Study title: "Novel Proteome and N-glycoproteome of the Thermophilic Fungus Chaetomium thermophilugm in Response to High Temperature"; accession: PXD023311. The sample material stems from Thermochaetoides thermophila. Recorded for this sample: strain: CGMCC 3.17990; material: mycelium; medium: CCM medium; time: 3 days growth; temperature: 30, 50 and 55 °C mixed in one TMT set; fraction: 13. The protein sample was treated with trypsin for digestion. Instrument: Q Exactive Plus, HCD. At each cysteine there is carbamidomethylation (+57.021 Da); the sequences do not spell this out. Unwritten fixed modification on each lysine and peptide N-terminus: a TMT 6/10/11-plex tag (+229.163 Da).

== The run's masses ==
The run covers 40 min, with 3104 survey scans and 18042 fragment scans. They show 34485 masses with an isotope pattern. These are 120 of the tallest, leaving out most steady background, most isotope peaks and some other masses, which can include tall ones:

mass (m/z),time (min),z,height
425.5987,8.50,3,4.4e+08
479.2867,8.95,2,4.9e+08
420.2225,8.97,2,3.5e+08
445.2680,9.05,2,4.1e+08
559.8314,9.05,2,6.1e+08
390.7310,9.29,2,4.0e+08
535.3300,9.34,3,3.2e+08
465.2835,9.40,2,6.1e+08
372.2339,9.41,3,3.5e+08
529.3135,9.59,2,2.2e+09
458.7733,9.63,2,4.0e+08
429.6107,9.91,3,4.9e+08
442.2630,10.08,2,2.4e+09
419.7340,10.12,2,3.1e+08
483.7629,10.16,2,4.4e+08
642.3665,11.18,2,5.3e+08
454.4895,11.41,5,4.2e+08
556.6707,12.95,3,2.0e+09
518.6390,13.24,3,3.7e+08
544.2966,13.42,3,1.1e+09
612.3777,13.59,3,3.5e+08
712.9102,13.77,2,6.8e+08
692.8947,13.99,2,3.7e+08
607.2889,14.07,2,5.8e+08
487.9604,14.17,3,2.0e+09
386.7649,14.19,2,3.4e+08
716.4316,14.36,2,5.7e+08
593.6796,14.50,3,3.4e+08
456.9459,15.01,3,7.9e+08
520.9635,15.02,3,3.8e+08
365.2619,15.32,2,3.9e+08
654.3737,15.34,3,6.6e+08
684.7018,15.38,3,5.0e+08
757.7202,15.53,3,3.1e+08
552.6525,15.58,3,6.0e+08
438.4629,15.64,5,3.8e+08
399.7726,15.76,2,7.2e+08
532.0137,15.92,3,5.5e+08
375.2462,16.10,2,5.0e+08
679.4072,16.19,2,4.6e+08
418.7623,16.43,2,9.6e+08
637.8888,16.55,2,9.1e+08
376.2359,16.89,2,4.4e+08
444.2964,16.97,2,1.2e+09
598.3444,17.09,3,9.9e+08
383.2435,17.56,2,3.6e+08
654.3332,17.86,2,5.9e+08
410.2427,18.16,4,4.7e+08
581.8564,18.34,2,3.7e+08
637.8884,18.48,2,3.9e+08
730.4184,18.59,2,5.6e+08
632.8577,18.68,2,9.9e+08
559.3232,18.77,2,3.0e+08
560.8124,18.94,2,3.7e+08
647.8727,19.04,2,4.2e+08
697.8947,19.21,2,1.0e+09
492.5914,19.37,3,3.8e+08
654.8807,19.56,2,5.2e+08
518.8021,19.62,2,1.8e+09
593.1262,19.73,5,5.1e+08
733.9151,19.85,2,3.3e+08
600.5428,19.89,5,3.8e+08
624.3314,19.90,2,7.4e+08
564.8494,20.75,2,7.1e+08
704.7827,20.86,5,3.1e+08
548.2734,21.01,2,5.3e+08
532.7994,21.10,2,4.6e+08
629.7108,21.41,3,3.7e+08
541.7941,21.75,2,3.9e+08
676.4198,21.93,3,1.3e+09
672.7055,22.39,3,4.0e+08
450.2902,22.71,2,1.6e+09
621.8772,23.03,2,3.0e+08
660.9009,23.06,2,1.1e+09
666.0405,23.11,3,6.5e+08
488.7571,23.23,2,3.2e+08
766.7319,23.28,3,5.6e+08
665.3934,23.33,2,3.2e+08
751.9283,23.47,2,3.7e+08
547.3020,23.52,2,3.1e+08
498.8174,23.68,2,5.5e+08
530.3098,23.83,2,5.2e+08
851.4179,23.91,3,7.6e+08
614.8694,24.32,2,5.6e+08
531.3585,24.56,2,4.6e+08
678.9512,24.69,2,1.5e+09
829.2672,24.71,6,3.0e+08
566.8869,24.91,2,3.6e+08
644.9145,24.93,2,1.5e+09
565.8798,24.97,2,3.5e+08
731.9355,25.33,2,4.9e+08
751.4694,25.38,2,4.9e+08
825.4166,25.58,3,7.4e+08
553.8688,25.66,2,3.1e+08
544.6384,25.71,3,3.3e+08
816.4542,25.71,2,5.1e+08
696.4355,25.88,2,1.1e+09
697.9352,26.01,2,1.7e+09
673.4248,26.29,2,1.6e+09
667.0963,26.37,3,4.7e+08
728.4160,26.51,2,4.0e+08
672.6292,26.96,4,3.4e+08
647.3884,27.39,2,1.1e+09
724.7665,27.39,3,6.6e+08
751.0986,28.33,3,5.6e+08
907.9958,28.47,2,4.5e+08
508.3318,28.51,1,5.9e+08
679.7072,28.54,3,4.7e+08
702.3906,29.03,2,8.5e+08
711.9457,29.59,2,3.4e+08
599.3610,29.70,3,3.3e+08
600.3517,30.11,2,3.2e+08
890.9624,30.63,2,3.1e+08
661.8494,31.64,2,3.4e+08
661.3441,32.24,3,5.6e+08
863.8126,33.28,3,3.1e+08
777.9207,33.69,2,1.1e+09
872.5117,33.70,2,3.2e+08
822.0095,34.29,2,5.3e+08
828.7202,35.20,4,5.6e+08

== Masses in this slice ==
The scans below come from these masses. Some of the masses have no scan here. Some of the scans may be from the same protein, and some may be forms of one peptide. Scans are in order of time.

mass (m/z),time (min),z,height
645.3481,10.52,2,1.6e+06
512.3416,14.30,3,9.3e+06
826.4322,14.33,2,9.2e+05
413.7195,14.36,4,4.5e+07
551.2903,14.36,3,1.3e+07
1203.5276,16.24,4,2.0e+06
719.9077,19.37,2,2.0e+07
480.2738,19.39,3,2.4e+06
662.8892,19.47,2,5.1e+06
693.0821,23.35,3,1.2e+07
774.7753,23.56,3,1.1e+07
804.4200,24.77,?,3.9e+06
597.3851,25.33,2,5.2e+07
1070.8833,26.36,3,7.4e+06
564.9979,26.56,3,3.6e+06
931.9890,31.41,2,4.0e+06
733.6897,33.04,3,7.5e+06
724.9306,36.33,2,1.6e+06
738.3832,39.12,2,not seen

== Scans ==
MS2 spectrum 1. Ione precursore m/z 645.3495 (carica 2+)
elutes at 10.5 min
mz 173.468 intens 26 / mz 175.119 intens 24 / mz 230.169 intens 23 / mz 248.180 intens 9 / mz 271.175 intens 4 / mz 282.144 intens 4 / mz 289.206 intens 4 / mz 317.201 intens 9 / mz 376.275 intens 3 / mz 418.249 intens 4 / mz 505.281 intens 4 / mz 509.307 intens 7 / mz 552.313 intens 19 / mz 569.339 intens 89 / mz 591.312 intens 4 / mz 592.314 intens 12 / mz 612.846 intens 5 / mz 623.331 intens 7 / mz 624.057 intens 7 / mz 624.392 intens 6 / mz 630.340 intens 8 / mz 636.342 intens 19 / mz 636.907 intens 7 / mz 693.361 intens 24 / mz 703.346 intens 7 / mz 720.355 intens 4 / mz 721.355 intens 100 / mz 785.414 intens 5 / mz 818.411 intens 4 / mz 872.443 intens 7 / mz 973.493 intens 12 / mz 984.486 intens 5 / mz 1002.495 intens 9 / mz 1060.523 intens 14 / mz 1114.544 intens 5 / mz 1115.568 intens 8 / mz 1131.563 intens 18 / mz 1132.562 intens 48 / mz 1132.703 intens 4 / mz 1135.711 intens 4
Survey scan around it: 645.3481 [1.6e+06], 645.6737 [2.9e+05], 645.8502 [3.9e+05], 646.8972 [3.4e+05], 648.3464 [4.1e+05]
Shortlist: {"STSSEPPSLR": "99%"}
Fragment annotation:
mz 173.468 intens 26 ? / mz 175.119 intens 24 y1 / mz 230.169 intens 23 tag ion / mz 248.180 intens 9 ? / mz 271.175 intens 4 y2-NH3 / mz 282.144 intens 4 PPS internal / mz 289.206 intens 4 a1 / mz 317.201 intens 9 b1 / mz 376.275 intens 3 ? / mz 418.249 intens 4 b2 / mz 505.281 intens 4 b3 / mz 509.307 intens 7 ? / mz 552.313 intens 19 y5-NH3 / mz 569.339 intens 89 y5 / mz 591.312 intens 4 ? / mz 592.314 intens 12 b4 / mz 612.846 intens 5 ? / mz 623.331 intens 7 ? / mz 624.057 intens 7 ? / mz 624.392 intens 6 ? / mz 630.340 intens 8 ? / mz 636.342 intens 19 precursor-H2O 2+ / mz 636.907 intens 7 ? / mz 693.361 intens 24 a5 / mz 703.346 intens 7 b5-H2O / mz 720.355 intens 4 ? / mz 721.355 intens 100 b5 / mz 785.414 intens 5 y7 / mz 818.411 intens 4 b6 / mz 872.443 intens 7 y8 / mz 973.493 intens 12 y9 / mz 984.486 intens 5 b8-H2O / mz 1002.495 intens 9 b8 / mz 1060.523 intens 14 ? / mz 1114.544 intens 5 ? / mz 1115.568 intens 8 b9 / mz 1131.563 intens 18 ? / mz 1132.562 intens 48 ? / mz 1132.703 intens 4 ? / mz 1135.711 intens 4 ?

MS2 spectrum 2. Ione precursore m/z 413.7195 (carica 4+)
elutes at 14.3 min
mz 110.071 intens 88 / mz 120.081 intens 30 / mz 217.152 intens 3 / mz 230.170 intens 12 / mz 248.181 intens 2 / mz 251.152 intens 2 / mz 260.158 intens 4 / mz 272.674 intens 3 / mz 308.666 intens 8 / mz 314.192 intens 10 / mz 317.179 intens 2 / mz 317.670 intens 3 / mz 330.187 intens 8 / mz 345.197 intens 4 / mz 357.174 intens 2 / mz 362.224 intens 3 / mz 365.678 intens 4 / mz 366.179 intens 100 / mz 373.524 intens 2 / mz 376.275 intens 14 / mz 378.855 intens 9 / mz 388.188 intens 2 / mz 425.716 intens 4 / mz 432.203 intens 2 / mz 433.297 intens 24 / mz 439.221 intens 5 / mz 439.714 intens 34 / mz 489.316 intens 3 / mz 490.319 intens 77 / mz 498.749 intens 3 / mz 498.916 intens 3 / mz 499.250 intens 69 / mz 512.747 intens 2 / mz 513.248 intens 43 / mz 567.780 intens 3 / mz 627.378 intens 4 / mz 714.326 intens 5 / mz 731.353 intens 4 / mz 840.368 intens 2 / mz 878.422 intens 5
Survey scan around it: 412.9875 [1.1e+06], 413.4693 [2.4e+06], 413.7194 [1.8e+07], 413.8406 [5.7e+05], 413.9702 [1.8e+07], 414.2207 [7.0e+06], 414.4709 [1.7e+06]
Shortlist: {"DRDDFFHGGK": "99%"}
Fragment annotation:
mz 110.071 intens 88 imm H / mz 120.081 intens 30 imm F / mz 217.152 intens 3 y2 2+ / mz 230.170 intens 12 tag ion / mz 248.181 intens 2 ? / mz 251.152 intens 2 b2 2+ / mz 260.158 intens 4 ? / mz 272.674 intens 3 ? / mz 308.666 intens 8 b3 2+ / mz 314.192 intens 10 y4 2+ / mz 317.179 intens 2 ? / mz 317.670 intens 3 ? / mz 330.187 intens 8 ? / mz 345.197 intens 4 b1 / mz 357.174 intens 2 b4-H2O 2+ / mz 362.224 intens 3 ? / mz 365.678 intens 4 ? / mz 366.179 intens 100 b4 2+ / mz 373.524 intens 2 ? / mz 376.275 intens 14 y1 / mz 378.855 intens 9 ? / mz 388.188 intens 2 b7 3+ / mz 425.716 intens 4 ? / mz 432.203 intens 2 FFH internal / mz 433.297 intens 24 y2 / mz 439.221 intens 5 ? / mz 439.714 intens 34 b5 2+ / mz 489.316 intens 3 ? / mz 490.319 intens 77 y3 / mz 498.749 intens 3 ? / mz 498.916 intens 3 ? / mz 499.250 intens 69 ? / mz 512.747 intens 2 ? / mz 513.248 intens 43 b6 2+ / mz 567.780 intens 3 y8-NH3 2+ / mz 627.378 intens 4 y4 / mz 714.326 intens 5 b4-NH3 / mz 731.353 intens 4 b4 / mz 840.368 intens 2 ? / mz 878.422 intens 5 b5

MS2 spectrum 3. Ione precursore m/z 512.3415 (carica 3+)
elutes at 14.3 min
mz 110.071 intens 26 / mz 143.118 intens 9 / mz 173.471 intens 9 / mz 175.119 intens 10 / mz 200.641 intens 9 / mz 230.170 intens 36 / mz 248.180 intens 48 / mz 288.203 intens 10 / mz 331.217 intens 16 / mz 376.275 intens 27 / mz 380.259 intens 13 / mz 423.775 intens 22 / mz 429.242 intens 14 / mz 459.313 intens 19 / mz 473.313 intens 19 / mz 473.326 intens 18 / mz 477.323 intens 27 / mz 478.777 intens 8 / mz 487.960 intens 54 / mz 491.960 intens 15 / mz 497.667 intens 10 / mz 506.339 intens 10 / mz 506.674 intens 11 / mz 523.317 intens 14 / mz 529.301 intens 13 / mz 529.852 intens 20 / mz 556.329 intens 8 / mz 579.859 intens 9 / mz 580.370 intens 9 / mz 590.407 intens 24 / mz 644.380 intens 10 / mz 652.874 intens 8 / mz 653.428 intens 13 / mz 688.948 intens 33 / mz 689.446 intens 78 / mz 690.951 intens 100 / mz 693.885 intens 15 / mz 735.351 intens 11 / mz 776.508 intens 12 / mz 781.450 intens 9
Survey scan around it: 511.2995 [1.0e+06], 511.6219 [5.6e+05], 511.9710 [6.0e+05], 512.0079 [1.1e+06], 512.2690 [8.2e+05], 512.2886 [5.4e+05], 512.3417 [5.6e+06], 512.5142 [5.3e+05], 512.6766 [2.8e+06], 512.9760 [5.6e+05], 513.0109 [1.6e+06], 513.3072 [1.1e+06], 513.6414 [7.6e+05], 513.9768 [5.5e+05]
Shortlist: {"KATSVLTK": "99%"}
Fragment annotation:
mz 110.071 intens 26 ? / mz 143.118 intens 9 ? / mz 173.471 intens 9 ? / mz 175.119 intens 10 ? / mz 200.641 intens 9 ? / mz 230.170 intens 36 tag ion / mz 248.180 intens 48 ? / mz 288.203 intens 10 ? / mz 331.217 intens 16 ? / mz 376.275 intens 27 y1 / mz 380.259 intens 13 b3 2+ / mz 423.775 intens 22 b4 2+ / mz 429.242 intens 14 ? / mz 459.313 intens 19 y2-H2O / mz 473.313 intens 19 b5 2+ / mz 473.326 intens 18 ? / mz 477.323 intens 27 y2 / mz 478.777 intens 8 ? / mz 487.960 intens 54 ? / mz 491.960 intens 15 ? / mz 497.667 intens 10 ? / mz 506.339 intens 10 precursor-H2O 3+ / mz 506.674 intens 11 precursor-H2O 3+ iso1 / mz 523.317 intens 14 ? / mz 529.301 intens 13 ? / mz 529.852 intens 20 b6 2+ / mz 556.329 intens 8 ? / mz 579.859 intens 9 ? / mz 580.370 intens 9 b7 2+ / mz 590.407 intens 24 y3 / mz 644.380 intens 10 ? / mz 652.874 intens 8 ? / mz 653.428 intens 13 ? / mz 688.948 intens 33 ? / mz 689.446 intens 78 ? / mz 690.951 intens 100 ? / mz 693.885 intens 15 ? / mz 735.351 intens 11 ? / mz 776.508 intens 12 y5 / mz 781.450 intens 9 ?

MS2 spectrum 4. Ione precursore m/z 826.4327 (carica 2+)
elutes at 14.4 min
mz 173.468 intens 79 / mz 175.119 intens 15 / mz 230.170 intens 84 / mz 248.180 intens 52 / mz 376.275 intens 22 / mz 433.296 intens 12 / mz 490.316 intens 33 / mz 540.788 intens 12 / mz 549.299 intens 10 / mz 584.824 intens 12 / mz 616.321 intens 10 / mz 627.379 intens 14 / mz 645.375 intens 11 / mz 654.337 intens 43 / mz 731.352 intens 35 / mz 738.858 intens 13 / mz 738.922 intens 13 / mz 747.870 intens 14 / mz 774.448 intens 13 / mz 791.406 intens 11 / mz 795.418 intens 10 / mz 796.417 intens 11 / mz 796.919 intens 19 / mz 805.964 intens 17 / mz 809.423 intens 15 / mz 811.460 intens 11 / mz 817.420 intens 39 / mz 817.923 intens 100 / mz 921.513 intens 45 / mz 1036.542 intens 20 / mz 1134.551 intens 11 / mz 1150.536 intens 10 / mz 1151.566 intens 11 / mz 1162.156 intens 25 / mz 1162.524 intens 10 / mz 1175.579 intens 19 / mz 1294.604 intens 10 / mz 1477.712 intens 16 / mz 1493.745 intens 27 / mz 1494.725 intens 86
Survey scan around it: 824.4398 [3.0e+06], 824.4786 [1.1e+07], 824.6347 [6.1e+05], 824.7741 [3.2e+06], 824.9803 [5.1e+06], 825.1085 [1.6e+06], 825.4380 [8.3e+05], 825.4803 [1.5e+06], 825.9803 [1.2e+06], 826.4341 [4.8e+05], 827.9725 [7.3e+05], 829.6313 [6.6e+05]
The same neutral mass as scan 2, in a different charge state and at about the same time. The peaks in common include that scan's b4, y1, y2, y3 and y4.
Shortlist: {"DRDDFFHGGK": "99%"}
Fragment annotation:
mz 173.468 intens 79 ? / mz 175.119 intens 15 ? / mz 230.170 intens 84 tag ion / mz 248.180 intens 52 ? / mz 376.275 intens 22 y1 / mz 433.296 intens 12 y2 / mz 490.316 intens 33 y3 / mz 540.788 intens 12 ? / mz 549.299 intens 10 ? / mz 584.824 intens 12 ? / mz 616.321 intens 10 b3 / mz 627.379 intens 14 y4 / mz 645.375 intens 11 ? / mz 654.337 intens 43 y9 2+ / mz 731.352 intens 35 b4 / mz 738.858 intens 13 ? / mz 738.922 intens 13 ? / mz 747.870 intens 14 ? / mz 774.448 intens 13 y5 / mz 791.406 intens 11 ? / mz 795.418 intens 10 ? / mz 796.417 intens 11 ? / mz 796.919 intens 19 ? / mz 805.964 intens 17 ? / mz 809.423 intens 15 ? / mz 811.460 intens 11 ? / mz 817.420 intens 39 precursor-H2O 2+ / mz 817.923 intens 100 precursor-NH3 2+ / mz 921.513 intens 45 y6 / mz 1036.542 intens 20 y7 / mz 1134.551 intens 11 y8-NH3 / mz 1150.536 intens 10 ? / mz 1151.566 intens 11 y8 / mz 1162.156 intens 25 ? / mz 1162.524 intens 10 ? / mz 1175.579 intens 19 ? / mz 1294.604 intens 10 ? / mz 1477.712 intens 16 ? / mz 1493.745 intens 27 ? / mz 1494.725 intens 86 ?

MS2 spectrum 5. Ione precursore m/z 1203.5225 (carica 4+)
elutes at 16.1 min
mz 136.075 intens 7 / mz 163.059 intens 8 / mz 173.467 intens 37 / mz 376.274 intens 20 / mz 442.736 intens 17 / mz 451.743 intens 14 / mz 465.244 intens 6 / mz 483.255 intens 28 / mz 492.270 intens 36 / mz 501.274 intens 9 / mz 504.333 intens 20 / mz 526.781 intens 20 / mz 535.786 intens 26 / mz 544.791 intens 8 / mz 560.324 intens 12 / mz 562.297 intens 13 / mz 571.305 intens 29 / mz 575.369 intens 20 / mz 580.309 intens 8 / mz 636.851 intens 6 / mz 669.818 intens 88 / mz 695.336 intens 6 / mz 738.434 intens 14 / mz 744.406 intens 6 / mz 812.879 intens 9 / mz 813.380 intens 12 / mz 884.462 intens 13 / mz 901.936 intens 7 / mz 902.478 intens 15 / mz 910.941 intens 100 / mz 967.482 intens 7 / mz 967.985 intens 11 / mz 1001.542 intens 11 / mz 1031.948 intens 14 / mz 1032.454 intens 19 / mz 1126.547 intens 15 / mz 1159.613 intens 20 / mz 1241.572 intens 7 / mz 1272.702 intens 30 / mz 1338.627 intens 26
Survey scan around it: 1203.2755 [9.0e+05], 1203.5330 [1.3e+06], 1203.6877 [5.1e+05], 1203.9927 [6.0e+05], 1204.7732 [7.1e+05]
Shortlist: none found

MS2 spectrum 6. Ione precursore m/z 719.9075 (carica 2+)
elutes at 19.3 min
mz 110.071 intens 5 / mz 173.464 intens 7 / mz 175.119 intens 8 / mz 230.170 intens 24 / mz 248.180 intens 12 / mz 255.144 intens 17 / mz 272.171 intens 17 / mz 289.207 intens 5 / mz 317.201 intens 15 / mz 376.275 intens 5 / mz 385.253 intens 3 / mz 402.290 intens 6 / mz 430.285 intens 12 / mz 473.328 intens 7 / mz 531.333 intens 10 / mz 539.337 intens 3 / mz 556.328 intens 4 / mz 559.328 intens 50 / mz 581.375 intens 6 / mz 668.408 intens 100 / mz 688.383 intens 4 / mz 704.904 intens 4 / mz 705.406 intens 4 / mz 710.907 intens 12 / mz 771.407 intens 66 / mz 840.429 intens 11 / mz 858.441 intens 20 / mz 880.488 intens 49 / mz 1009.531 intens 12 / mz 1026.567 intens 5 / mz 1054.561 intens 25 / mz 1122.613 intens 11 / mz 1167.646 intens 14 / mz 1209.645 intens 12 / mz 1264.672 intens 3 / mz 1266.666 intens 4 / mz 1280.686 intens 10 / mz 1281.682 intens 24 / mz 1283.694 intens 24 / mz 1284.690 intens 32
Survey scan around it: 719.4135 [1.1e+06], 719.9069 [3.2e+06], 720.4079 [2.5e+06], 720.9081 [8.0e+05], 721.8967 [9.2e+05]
Shortlist: {"SLEPDSPVIPR": "99%"}
Fragment annotation:
mz 110.071 intens 5 ? / mz 173.464 intens 7 ? / mz 175.119 intens 8 y1 / mz 230.170 intens 24 tag ion / mz 248.180 intens 12 ? / mz 255.144 intens 17 y2-NH3 / mz 272.171 intens 17 y2 / mz 289.207 intens 5 a1 / mz 317.201 intens 15 b1 / mz 376.275 intens 5 ? / mz 385.253 intens 3 y3 / mz 402.290 intens 6 a2 / mz 430.285 intens 12 b2 / mz 473.328 intens 7 ? / mz 531.333 intens 10 a3 / mz 539.337 intens 3 ? / mz 556.328 intens 4 ? / mz 559.328 intens 50 b3 / mz 581.375 intens 6 y5 / mz 668.408 intens 100 y6 / mz 688.383 intens 4 ? / mz 704.904 intens 4 ? / mz 705.406 intens 4 ? / mz 710.907 intens 12 precursor-H2O 2+ / mz 771.407 intens 66 b5 / mz 840.429 intens 11 b6-H2O / mz 858.441 intens 20 b6 / mz 880.488 intens 49 y8 / mz 1009.531 intens 12 y9 / mz 1026.567 intens 5 a8 / mz 1054.561 intens 25 b8 / mz 1122.613 intens 11 y10 / mz 1167.646 intens 14 b9 / mz 1209.645 intens 12 ? / mz 1264.672 intens 3 ? / mz 1266.666 intens 4 ? / mz 1280.686 intens 10 ? / mz 1281.682 intens 24 ? / mz 1283.694 intens 24 ? / mz 1284.690 intens 32 ?

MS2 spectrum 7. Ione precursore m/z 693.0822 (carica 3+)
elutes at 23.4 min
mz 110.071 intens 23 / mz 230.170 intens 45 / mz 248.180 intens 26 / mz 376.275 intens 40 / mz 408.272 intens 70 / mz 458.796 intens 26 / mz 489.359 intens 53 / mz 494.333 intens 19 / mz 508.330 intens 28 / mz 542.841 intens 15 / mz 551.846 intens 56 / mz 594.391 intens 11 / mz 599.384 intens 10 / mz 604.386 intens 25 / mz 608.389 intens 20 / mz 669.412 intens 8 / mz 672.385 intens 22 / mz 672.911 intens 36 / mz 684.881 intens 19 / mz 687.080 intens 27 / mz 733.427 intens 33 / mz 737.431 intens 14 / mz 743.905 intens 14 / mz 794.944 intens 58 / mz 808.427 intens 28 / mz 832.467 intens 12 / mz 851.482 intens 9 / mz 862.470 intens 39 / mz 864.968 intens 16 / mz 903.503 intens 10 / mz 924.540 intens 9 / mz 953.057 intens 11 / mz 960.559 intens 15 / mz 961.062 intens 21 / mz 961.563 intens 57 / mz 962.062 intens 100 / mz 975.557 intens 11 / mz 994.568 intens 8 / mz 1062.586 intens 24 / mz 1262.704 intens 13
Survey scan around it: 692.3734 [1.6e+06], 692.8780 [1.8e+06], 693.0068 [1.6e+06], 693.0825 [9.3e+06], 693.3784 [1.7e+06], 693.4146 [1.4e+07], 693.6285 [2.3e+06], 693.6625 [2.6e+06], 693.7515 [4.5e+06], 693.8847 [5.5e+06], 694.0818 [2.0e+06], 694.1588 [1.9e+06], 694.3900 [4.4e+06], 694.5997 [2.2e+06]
Shortlist: {"IKDTVSIEEDLK": "99%"}
Fragment annotation:
mz 110.071 intens 23 ? / mz 230.170 intens 45 tag ion / mz 248.180 intens 26 ? / mz 376.275 intens 40 y1 / mz 408.272 intens 70 b3 2+ / mz 458.796 intens 26 b4 2+ / mz 489.359 intens 53 y2 / mz 494.333 intens 19 ? / mz 508.330 intens 28 b5 2+ / mz 542.841 intens 15 b6-H2O 2+ / mz 551.846 intens 56 b6 2+ / mz 594.391 intens 11 ? / mz 599.384 intens 10 b7-H2O 2+ / mz 604.386 intens 25 y3 / mz 608.389 intens 20 b7 2+ / mz 669.412 intens 8 ? / mz 672.385 intens 22 ? / mz 672.911 intens 36 b8 2+ / mz 684.881 intens 19 ? / mz 687.080 intens 27 precursor-H2O 3+ / mz 733.427 intens 33 y4 / mz 737.431 intens 14 b9 2+ / mz 743.905 intens 14 ? / mz 794.944 intens 58 b10 2+ / mz 808.427 intens 28 ? / mz 832.467 intens 12 ? / mz 851.482 intens 9 b11 2+ / mz 862.470 intens 39 y5 / mz 864.968 intens 16 ? / mz 903.503 intens 10 ? / mz 924.540 intens 9 ? / mz 953.057 intens 11 ? / mz 960.559 intens 15 ? / mz 961.062 intens 21 ? / mz 961.563 intens 57 ? / mz 962.062 intens 100 ? / mz 975.557 intens 11 y6 / mz 994.568 intens 8 ? / mz 1062.586 intens 24 y7 / mz 1262.704 intens 13 y9

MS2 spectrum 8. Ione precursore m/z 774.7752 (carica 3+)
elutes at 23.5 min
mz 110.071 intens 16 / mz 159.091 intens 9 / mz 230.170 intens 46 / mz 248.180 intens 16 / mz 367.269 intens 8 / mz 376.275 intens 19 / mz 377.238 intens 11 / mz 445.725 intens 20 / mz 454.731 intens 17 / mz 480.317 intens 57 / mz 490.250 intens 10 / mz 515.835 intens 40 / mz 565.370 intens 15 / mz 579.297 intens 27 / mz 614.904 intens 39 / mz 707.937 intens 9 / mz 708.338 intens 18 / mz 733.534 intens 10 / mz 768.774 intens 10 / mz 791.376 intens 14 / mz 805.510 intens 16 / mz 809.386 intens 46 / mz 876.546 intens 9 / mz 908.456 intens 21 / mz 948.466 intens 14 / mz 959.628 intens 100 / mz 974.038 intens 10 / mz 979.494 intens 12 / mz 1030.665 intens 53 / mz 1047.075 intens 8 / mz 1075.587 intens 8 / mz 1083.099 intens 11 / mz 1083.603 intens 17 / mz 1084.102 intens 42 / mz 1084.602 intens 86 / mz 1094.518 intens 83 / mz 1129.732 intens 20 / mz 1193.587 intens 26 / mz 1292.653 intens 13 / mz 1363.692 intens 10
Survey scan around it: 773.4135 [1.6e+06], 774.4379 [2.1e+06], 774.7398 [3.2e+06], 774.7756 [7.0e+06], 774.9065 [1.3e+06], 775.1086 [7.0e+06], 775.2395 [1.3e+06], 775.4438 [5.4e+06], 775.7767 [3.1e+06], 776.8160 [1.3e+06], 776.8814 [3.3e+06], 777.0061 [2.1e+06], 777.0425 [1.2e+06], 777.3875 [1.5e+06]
Shortlist: {"FSDETVADVVAPEKK": "99%"}
Fragment annotation:
mz 110.071 intens 16 ? / mz 159.091 intens 9 ? / mz 230.170 intens 46 tag ion / mz 248.180 intens 16 ? / mz 367.269 intens 8 y2 2+ / mz 376.275 intens 19 y1 / mz 377.238 intens 11 b1 / mz 445.725 intens 20 ? / mz 454.731 intens 17 ? / mz 480.317 intens 57 y4 2+ / mz 490.250 intens 10 ? / mz 515.835 intens 40 y5 2+ / mz 565.370 intens 15 y6 2+ / mz 579.297 intens 27 b3 / mz 614.904 intens 39 y7 2+ / mz 707.937 intens 9 y9 2+ / mz 708.338 intens 18 b4 / mz 733.534 intens 10 y2 / mz 768.774 intens 10 precursor-H2O 3+ / mz 791.376 intens 14 b5-H2O / mz 805.510 intens 16 ? / mz 809.386 intens 46 b5 / mz 876.546 intens 9 ? / mz 908.456 intens 21 b6 / mz 948.466 intens 14 ? / mz 959.628 intens 100 y4 / mz 974.038 intens 10 ? / mz 979.494 intens 12 b7 / mz 1030.665 intens 53 y5 / mz 1047.075 intens 8 ? / mz 1075.587 intens 8 ? / mz 1083.099 intens 11 ? / mz 1083.603 intens 17 ? / mz 1084.102 intens 42 ? / mz 1084.602 intens 86 ? / mz 1094.518 intens 83 b8 / mz 1129.732 intens 20 y6 / mz 1193.587 intens 26 b9 / mz 1292.653 intens 13 b10 / mz 1363.692 intens 10 b11

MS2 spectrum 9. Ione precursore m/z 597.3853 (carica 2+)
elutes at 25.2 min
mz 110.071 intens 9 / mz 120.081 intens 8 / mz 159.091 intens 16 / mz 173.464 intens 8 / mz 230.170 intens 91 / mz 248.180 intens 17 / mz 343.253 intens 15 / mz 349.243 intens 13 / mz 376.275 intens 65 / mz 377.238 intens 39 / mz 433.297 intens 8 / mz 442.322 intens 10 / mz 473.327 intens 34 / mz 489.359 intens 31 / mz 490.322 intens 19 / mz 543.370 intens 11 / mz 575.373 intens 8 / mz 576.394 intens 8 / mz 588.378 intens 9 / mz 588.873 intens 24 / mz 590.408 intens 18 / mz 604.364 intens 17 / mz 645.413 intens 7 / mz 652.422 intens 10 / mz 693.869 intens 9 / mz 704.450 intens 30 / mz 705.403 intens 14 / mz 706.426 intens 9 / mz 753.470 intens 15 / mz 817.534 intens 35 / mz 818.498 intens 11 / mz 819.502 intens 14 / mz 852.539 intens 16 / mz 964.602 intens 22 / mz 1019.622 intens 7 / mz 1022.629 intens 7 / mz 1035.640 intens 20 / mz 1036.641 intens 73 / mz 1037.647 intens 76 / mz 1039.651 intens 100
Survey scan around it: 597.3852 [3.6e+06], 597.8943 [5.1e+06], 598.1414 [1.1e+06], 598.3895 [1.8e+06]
Shortlist: {"FVAGTLK": "35%"}
Fragment annotation:
mz 110.071 intens 9 ? / mz 120.081 intens 8 imm F / mz 159.091 intens 16 ? / mz 173.464 intens 8 ? / mz 230.170 intens 91 tag ion / mz 248.180 intens 17 ? / mz 343.253 intens 15 ? / mz 349.243 intens 13 a1 / mz 376.275 intens 65 y1 / mz 377.238 intens 39 b1 / mz 433.297 intens 8 ? / mz 442.322 intens 10 ? / mz 473.327 intens 34 ? / mz 489.359 intens 31 y2 / mz 490.322 intens 19 ? / mz 543.370 intens 11 ? / mz 575.373 intens 8 ? / mz 576.394 intens 8 ? / mz 588.378 intens 9 precursor-H2O 2+ / mz 588.873 intens 24 precursor-NH3 2+ / mz 590.408 intens 18 y3 / mz 604.364 intens 17 b4 / mz 645.413 intens 7 ? / mz 652.422 intens 10 ? / mz 693.869 intens 9 ? / mz 704.450 intens 30 ? / mz 705.403 intens 14 ? / mz 706.426 intens 9 ? / mz 753.470 intens 15 ? / mz 817.534 intens 35 y6 / mz 818.498 intens 11 b6 / mz 819.502 intens 14 ? / mz 852.539 intens 16 ? / mz 964.602 intens 22 ? / mz 1019.622 intens 7 ? / mz 1022.629 intens 7 ? / mz 1035.640 intens 20 ? / mz 1036.641 intens 73 ? / mz 1037.647 intens 76 ? / mz 1039.651 intens 100 ?

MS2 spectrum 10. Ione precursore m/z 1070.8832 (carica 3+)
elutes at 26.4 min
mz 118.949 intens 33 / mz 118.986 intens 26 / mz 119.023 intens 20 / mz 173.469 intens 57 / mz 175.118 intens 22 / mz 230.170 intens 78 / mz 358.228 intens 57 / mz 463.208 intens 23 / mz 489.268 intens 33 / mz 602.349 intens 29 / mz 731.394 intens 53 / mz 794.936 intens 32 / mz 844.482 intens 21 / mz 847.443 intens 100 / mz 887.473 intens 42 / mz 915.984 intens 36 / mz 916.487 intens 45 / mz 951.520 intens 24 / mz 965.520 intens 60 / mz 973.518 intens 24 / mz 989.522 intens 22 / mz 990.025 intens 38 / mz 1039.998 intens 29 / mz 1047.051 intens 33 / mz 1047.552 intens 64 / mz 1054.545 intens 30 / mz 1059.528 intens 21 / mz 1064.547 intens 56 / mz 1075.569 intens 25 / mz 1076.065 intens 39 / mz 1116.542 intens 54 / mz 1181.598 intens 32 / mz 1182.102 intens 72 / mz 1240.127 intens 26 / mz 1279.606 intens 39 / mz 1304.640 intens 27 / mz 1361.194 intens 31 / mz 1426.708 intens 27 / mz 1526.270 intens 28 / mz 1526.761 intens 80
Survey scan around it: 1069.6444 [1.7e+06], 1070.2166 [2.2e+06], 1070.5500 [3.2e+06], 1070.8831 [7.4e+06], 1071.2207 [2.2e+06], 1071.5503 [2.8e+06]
Shortlist: {"QMLEIEEEKGQGVYGPDSLAIGCAR via the M+2 peak": "99%"}
Fragment annotation:
mz 118.949 intens 33 ? / mz 118.986 intens 26 ? / mz 119.023 intens 20 ? / mz 173.469 intens 57 ? / mz 175.118 intens 22 y1 / mz 230.170 intens 78 tag ion / mz 358.228 intens 57 b1 / mz 463.208 intens 23 y4 / mz 489.268 intens 33 b2 / mz 602.349 intens 29 b3 / mz 731.394 intens 53 b4 / mz 794.936 intens 32 b9 2+ / mz 844.482 intens 21 b5 / mz 847.443 intens 100 y8 / mz 887.473 intens 42 b11 2+ / mz 915.984 intens 36 b12 2+ / mz 916.487 intens 45 b12 2+ iso1 / mz 951.520 intens 24 ? / mz 965.520 intens 60 b13 2+ / mz 973.518 intens 24 b6 / mz 989.522 intens 22 y17 2+ / mz 990.025 intens 38 y17 2+ iso1 / mz 1039.998 intens 29 ? / mz 1047.051 intens 33 b14 2+ / mz 1047.552 intens 64 b14 2+ iso1 / mz 1054.545 intens 30 ? / mz 1059.528 intens 21 y10 / mz 1064.547 intens 56 precursor-NH3 3+ / mz 1075.569 intens 25 b15 2+ / mz 1076.065 intens 39 b15 2+ iso1 / mz 1116.542 intens 54 y11 / mz 1181.598 intens 32 b17 2+ / mz 1182.102 intens 72 b17 2+ iso1 / mz 1240.127 intens 26 ? / mz 1279.606 intens 39 y12 / mz 1304.640 intens 27 ? / mz 1361.194 intens 31 ? / mz 1426.708 intens 27 ? / mz 1526.270 intens 28 ? / mz 1526.761 intens 80 ?

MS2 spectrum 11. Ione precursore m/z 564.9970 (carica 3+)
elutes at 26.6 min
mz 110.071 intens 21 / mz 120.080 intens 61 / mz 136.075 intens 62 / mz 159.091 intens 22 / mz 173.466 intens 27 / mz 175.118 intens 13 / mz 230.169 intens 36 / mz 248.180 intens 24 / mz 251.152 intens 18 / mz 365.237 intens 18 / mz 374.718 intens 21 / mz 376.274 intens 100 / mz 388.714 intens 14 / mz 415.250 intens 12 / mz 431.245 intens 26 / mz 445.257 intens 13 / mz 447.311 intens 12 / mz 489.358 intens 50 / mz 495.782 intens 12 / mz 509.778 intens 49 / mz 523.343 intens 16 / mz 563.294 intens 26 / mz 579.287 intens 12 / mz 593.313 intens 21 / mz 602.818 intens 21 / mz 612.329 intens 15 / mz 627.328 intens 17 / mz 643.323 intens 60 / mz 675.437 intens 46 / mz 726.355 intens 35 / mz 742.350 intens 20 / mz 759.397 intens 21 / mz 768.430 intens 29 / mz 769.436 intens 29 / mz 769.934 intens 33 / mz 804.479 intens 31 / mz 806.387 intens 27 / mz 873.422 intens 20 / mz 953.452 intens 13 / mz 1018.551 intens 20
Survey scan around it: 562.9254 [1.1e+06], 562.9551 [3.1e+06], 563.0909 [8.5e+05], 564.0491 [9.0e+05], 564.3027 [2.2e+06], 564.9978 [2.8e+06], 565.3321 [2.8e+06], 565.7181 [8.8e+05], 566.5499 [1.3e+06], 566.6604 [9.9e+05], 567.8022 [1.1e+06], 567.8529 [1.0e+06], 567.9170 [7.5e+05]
Shortlist: {"RDQFIEWIK": "99%"}
Fragment annotation:
mz 110.071 intens 21 ? / mz 120.080 intens 61 imm F / mz 136.075 intens 62 ? / mz 159.091 intens 22 imm W / mz 173.466 intens 27 ? / mz 175.118 intens 13 ? / mz 230.169 intens 36 tag ion / mz 248.180 intens 24 ? / mz 251.152 intens 18 b2 2+ / mz 365.237 intens 18 ? / mz 374.718 intens 21 ? / mz 376.274 intens 100 y1 / mz 388.714 intens 14 b4 2+ / mz 415.250 intens 12 ? / mz 431.245 intens 26 ? / mz 445.257 intens 13 b5 2+ / mz 447.311 intens 12 ? / mz 489.358 intens 50 y2 / mz 495.782 intens 12 ? / mz 509.778 intens 49 b6 2+ / mz 523.343 intens 16 ? / mz 563.294 intens 26 ? / mz 579.287 intens 12 ? / mz 593.313 intens 21 ? / mz 602.818 intens 21 b7 2+ / mz 612.329 intens 15 b3-NH3 / mz 627.328 intens 17 ? / mz 643.323 intens 60 ? / mz 675.437 intens 46 y3 / mz 726.355 intens 35 ? / mz 742.350 intens 20 ? / mz 759.397 intens 21 b4-NH3 / mz 768.430 intens 29 ? / mz 769.436 intens 29 ? / mz 769.934 intens 33 ? / mz 804.479 intens 31 y4 / mz 806.387 intens 27 ? / mz 873.422 intens 20 ? / mz 953.452 intens 13 ? / mz 1018.551 intens 20 b6

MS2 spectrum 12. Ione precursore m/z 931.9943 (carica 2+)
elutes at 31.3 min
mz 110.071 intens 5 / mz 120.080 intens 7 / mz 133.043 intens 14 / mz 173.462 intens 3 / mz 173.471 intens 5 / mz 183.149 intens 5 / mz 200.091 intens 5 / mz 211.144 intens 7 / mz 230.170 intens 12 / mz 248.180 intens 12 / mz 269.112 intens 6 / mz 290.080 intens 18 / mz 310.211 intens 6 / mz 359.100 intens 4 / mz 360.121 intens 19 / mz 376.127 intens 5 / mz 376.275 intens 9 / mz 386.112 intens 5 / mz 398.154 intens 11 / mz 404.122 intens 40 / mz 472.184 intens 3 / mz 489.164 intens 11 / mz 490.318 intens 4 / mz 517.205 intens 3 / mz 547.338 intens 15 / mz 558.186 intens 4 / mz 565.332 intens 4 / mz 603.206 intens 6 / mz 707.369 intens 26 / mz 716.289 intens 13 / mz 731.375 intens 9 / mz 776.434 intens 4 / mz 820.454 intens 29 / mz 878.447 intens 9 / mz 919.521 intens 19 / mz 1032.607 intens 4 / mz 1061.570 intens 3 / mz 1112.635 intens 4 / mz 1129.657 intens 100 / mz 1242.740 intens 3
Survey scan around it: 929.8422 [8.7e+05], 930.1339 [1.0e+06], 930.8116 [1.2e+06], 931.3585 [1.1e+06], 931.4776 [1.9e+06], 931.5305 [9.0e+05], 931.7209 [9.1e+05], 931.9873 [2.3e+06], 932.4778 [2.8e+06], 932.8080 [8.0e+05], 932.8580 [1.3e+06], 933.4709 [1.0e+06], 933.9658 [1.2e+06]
Shortlist: none found

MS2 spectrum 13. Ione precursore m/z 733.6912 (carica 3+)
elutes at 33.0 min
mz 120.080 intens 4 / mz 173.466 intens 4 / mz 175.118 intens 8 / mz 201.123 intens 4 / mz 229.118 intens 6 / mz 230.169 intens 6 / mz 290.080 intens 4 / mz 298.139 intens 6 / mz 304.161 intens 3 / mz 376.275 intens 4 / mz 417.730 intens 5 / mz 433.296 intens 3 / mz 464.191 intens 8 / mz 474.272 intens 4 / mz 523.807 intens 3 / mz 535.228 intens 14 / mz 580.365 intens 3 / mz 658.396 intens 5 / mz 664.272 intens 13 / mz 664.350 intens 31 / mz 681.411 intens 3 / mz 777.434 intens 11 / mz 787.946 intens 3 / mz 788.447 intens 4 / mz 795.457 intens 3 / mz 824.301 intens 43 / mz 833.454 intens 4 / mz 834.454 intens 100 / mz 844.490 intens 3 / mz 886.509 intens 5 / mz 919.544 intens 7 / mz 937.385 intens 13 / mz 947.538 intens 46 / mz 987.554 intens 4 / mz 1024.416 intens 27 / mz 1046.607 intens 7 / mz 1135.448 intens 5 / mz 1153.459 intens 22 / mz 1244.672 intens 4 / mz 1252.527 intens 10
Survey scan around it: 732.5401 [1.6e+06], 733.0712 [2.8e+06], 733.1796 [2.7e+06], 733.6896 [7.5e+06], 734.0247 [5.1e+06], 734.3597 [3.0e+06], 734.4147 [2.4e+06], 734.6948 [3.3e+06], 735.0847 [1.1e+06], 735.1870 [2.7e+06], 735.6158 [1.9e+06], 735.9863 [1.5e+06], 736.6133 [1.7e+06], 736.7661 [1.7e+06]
Shortlist: {"TFADLGIVESLCEACER": "99%"}
Fragment annotation:
mz 120.080 intens 4 imm F / mz 173.466 intens 4 ? / mz 175.118 intens 8 y1 / mz 201.123 intens 4 SL internal / mz 229.118 intens 6 DL internal / mz 230.169 intens 6 tag ion / mz 290.080 intens 4 CE internal / mz 298.139 intens 6 ? / mz 304.161 intens 3 y2 / mz 376.275 intens 4 ? / mz 417.730 intens 5 ? / mz 433.296 intens 3 ? / mz 464.191 intens 8 y3 / mz 474.272 intens 4 ? / mz 523.807 intens 3 ? / mz 535.228 intens 14 y4 / mz 580.365 intens 3 ? / mz 658.396 intens 5 ? / mz 664.272 intens 13 y5 / mz 664.350 intens 31 b4 / mz 681.411 intens 3 ? / mz 777.434 intens 11 b5 / mz 787.946 intens 3 ? / mz 788.447 intens 4 ? / mz 795.457 intens 3 ? / mz 824.301 intens 43 y6 / mz 833.454 intens 4 ? / mz 834.454 intens 100 b6 / mz 844.490 intens 3 ? / mz 886.509 intens 5 ? / mz 919.544 intens 7 a7 / mz 937.385 intens 13 y7 / mz 947.538 intens 46 b7 / mz 987.554 intens 4 ? / mz 1024.416 intens 27 y8 / mz 1046.607 intens 7 b8 / mz 1135.448 intens 5 y9-H2O / mz 1153.459 intens 22 y9 / mz 1244.672 intens 4 b10-H2O / mz 1252.527 intens 10 y10

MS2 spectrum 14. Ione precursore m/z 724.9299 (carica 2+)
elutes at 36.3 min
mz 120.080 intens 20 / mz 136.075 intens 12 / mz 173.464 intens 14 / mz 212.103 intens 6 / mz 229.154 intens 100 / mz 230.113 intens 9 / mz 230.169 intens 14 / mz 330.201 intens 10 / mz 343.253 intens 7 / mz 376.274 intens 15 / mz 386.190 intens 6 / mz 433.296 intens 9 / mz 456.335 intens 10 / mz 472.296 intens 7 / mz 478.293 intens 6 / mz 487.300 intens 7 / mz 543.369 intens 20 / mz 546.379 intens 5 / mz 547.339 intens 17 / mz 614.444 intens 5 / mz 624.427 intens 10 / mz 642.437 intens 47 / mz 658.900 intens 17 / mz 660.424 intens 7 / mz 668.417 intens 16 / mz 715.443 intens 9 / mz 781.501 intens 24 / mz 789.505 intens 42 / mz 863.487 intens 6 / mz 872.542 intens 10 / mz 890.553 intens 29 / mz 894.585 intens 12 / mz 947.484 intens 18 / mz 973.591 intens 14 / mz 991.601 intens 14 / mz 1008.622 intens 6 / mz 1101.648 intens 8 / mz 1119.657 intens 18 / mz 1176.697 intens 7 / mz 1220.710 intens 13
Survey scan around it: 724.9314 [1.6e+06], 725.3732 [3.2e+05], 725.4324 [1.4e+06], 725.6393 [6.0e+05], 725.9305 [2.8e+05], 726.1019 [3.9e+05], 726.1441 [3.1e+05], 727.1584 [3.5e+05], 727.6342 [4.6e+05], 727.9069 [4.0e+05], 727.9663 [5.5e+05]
Shortlist: {"LLSVFTTQTPL": "99%"}
Fragment annotation:
mz 120.080 intens 20 imm F / mz 136.075 intens 12 ? / mz 173.464 intens 14 ? / mz 212.103 intens 6 TQ-H2O internal / mz 229.154 intens 100 y2 / mz 230.113 intens 9 TQ internal / mz 230.169 intens 14 tag ion / mz 330.201 intens 10 y3 / mz 343.253 intens 7 b1 / mz 376.274 intens 15 ? / mz 386.190 intens 6 ? / mz 433.296 intens 9 ? / mz 456.335 intens 10 b2 / mz 472.296 intens 7 ? / mz 478.293 intens 6 ? / mz 487.300 intens 7 ? / mz 543.369 intens 20 b3 / mz 546.379 intens 5 ? / mz 547.339 intens 17 ? / mz 614.444 intens 5 a4 / mz 624.427 intens 10 b4-H2O / mz 642.437 intens 47 b4 / mz 658.900 intens 17 ? / mz 660.424 intens 7 ? / mz 668.417 intens 16 ? / mz 715.443 intens 9 ? / mz 781.501 intens 24 ? / mz 789.505 intens 42 b5 / mz 863.487 intens 6 ? / mz 872.542 intens 10 b6-H2O / mz 890.553 intens 29 b6 / mz 894.585 intens 12 ? / mz 947.484 intens 18 ? / mz 973.591 intens 14 b7-H2O / mz 991.601 intens 14 b7 / mz 1008.622 intens 6 ? / mz 1101.648 intens 8 b8-H2O / mz 1119.657 intens 18 b8 / mz 1176.697 intens 7 ? / mz 1220.710 intens 13 b9

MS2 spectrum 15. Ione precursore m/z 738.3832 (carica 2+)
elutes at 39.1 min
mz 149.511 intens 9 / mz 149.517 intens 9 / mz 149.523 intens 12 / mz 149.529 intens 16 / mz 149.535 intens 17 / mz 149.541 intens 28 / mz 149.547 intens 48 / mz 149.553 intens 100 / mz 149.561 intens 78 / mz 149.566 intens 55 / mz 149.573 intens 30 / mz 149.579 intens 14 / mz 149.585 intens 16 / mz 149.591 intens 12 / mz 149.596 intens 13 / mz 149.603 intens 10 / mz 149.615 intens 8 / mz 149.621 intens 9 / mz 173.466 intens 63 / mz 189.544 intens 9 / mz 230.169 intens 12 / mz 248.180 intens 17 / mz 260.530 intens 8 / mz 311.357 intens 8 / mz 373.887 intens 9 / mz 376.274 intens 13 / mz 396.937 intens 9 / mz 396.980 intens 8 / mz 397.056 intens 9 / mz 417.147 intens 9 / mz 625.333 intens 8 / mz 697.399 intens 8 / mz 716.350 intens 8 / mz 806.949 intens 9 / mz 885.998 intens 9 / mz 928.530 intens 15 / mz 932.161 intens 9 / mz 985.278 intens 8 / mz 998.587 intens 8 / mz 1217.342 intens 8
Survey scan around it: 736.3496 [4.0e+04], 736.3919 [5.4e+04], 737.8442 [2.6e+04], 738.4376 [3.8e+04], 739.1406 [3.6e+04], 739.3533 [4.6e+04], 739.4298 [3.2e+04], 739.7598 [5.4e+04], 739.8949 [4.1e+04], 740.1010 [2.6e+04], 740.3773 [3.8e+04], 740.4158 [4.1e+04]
Shortlist: no confident match

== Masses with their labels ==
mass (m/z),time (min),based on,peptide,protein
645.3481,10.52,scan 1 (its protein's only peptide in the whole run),STSSEPPSLR,Dolichyldiphosphatase (G0SG79) (rests on one peptide)
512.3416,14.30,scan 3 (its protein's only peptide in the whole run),KATSVLTK,EKC/KEOPS complex subunit BUD32 (G0SD98) (rests on one peptide)
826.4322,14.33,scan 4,DRDDFFHGGK,GST N-terminal domain-containing protein (G0SDI5)
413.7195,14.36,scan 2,DRDDFFHGGK,GST N-terminal domain-containing protein (G0SDI5)
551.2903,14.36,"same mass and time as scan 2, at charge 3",DRDDFFHGGK,GST N-terminal domain-containing protein (G0SDI5)
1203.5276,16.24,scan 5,unassigned,-
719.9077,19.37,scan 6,SLEPDSPVIPR,IMP-specific 5'-nucleotidase 1 (G0S0Z1)
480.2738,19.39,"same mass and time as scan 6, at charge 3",SLEPDSPVIPR,IMP-specific 5'-nucleotidase 1 (G0S0Z1)
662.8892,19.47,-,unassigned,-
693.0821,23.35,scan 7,IKDTVSIEEDLK,DUF895 domain membrane protein (G0S1X3)
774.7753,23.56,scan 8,FSDETVADVVAPEKK,DUF895 domain membrane protein (G0S1X3)
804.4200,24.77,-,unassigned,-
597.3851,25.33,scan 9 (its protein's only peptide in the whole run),FVAGTLK (only a guess),"Diphthine methyl ester synthase (G0S6Q9), if the peptide is right (rests on one peptide)"
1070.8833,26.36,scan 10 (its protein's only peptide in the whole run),QMLEIEEEKGQGVYGPDSLAIGCAR via the M+2 peak,Diphthine methyl ester synthase (G0S6Q9) (rests on one peptide)
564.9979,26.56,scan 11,RDQFIEWIK,IMP-specific 5'-nucleotidase 1 (G0S0Z1)
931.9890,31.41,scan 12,unassigned,-
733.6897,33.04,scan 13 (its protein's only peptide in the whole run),TFADLGIVESLCEACER,ATP-dependent rRNA helicase rrp3-like protein (G0S731) (rests on one peptide)
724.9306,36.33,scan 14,LLSVFTTQTPL,GST N-terminal domain-containing protein (G0SDI5)
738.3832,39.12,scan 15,unassigned,-

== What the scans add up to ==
- Scans 2, 4 and 14: 2 peptides of GST N-terminal domain-containing protein (CTHT_0051910, G0SDI5, Chaetomium thermophilum). These scans cover residues 143-153 and 176-185 of its 397 residues.
- Scans 6 and 11: 2 peptides of IMP-specific 5'-nucleotidase 1 (CTHT_0011740, G0S0Z1, Chaetomium thermophilum). These scans cover residues 16-24 and 166-176 of its 428 residues.
- Scans 7 and 8: 2 peptides of DUF895 domain membrane protein (CTHT_0015160, G0S1X3, Chaetomium thermophilum). These scans cover residues 463-489 of its 499 residues.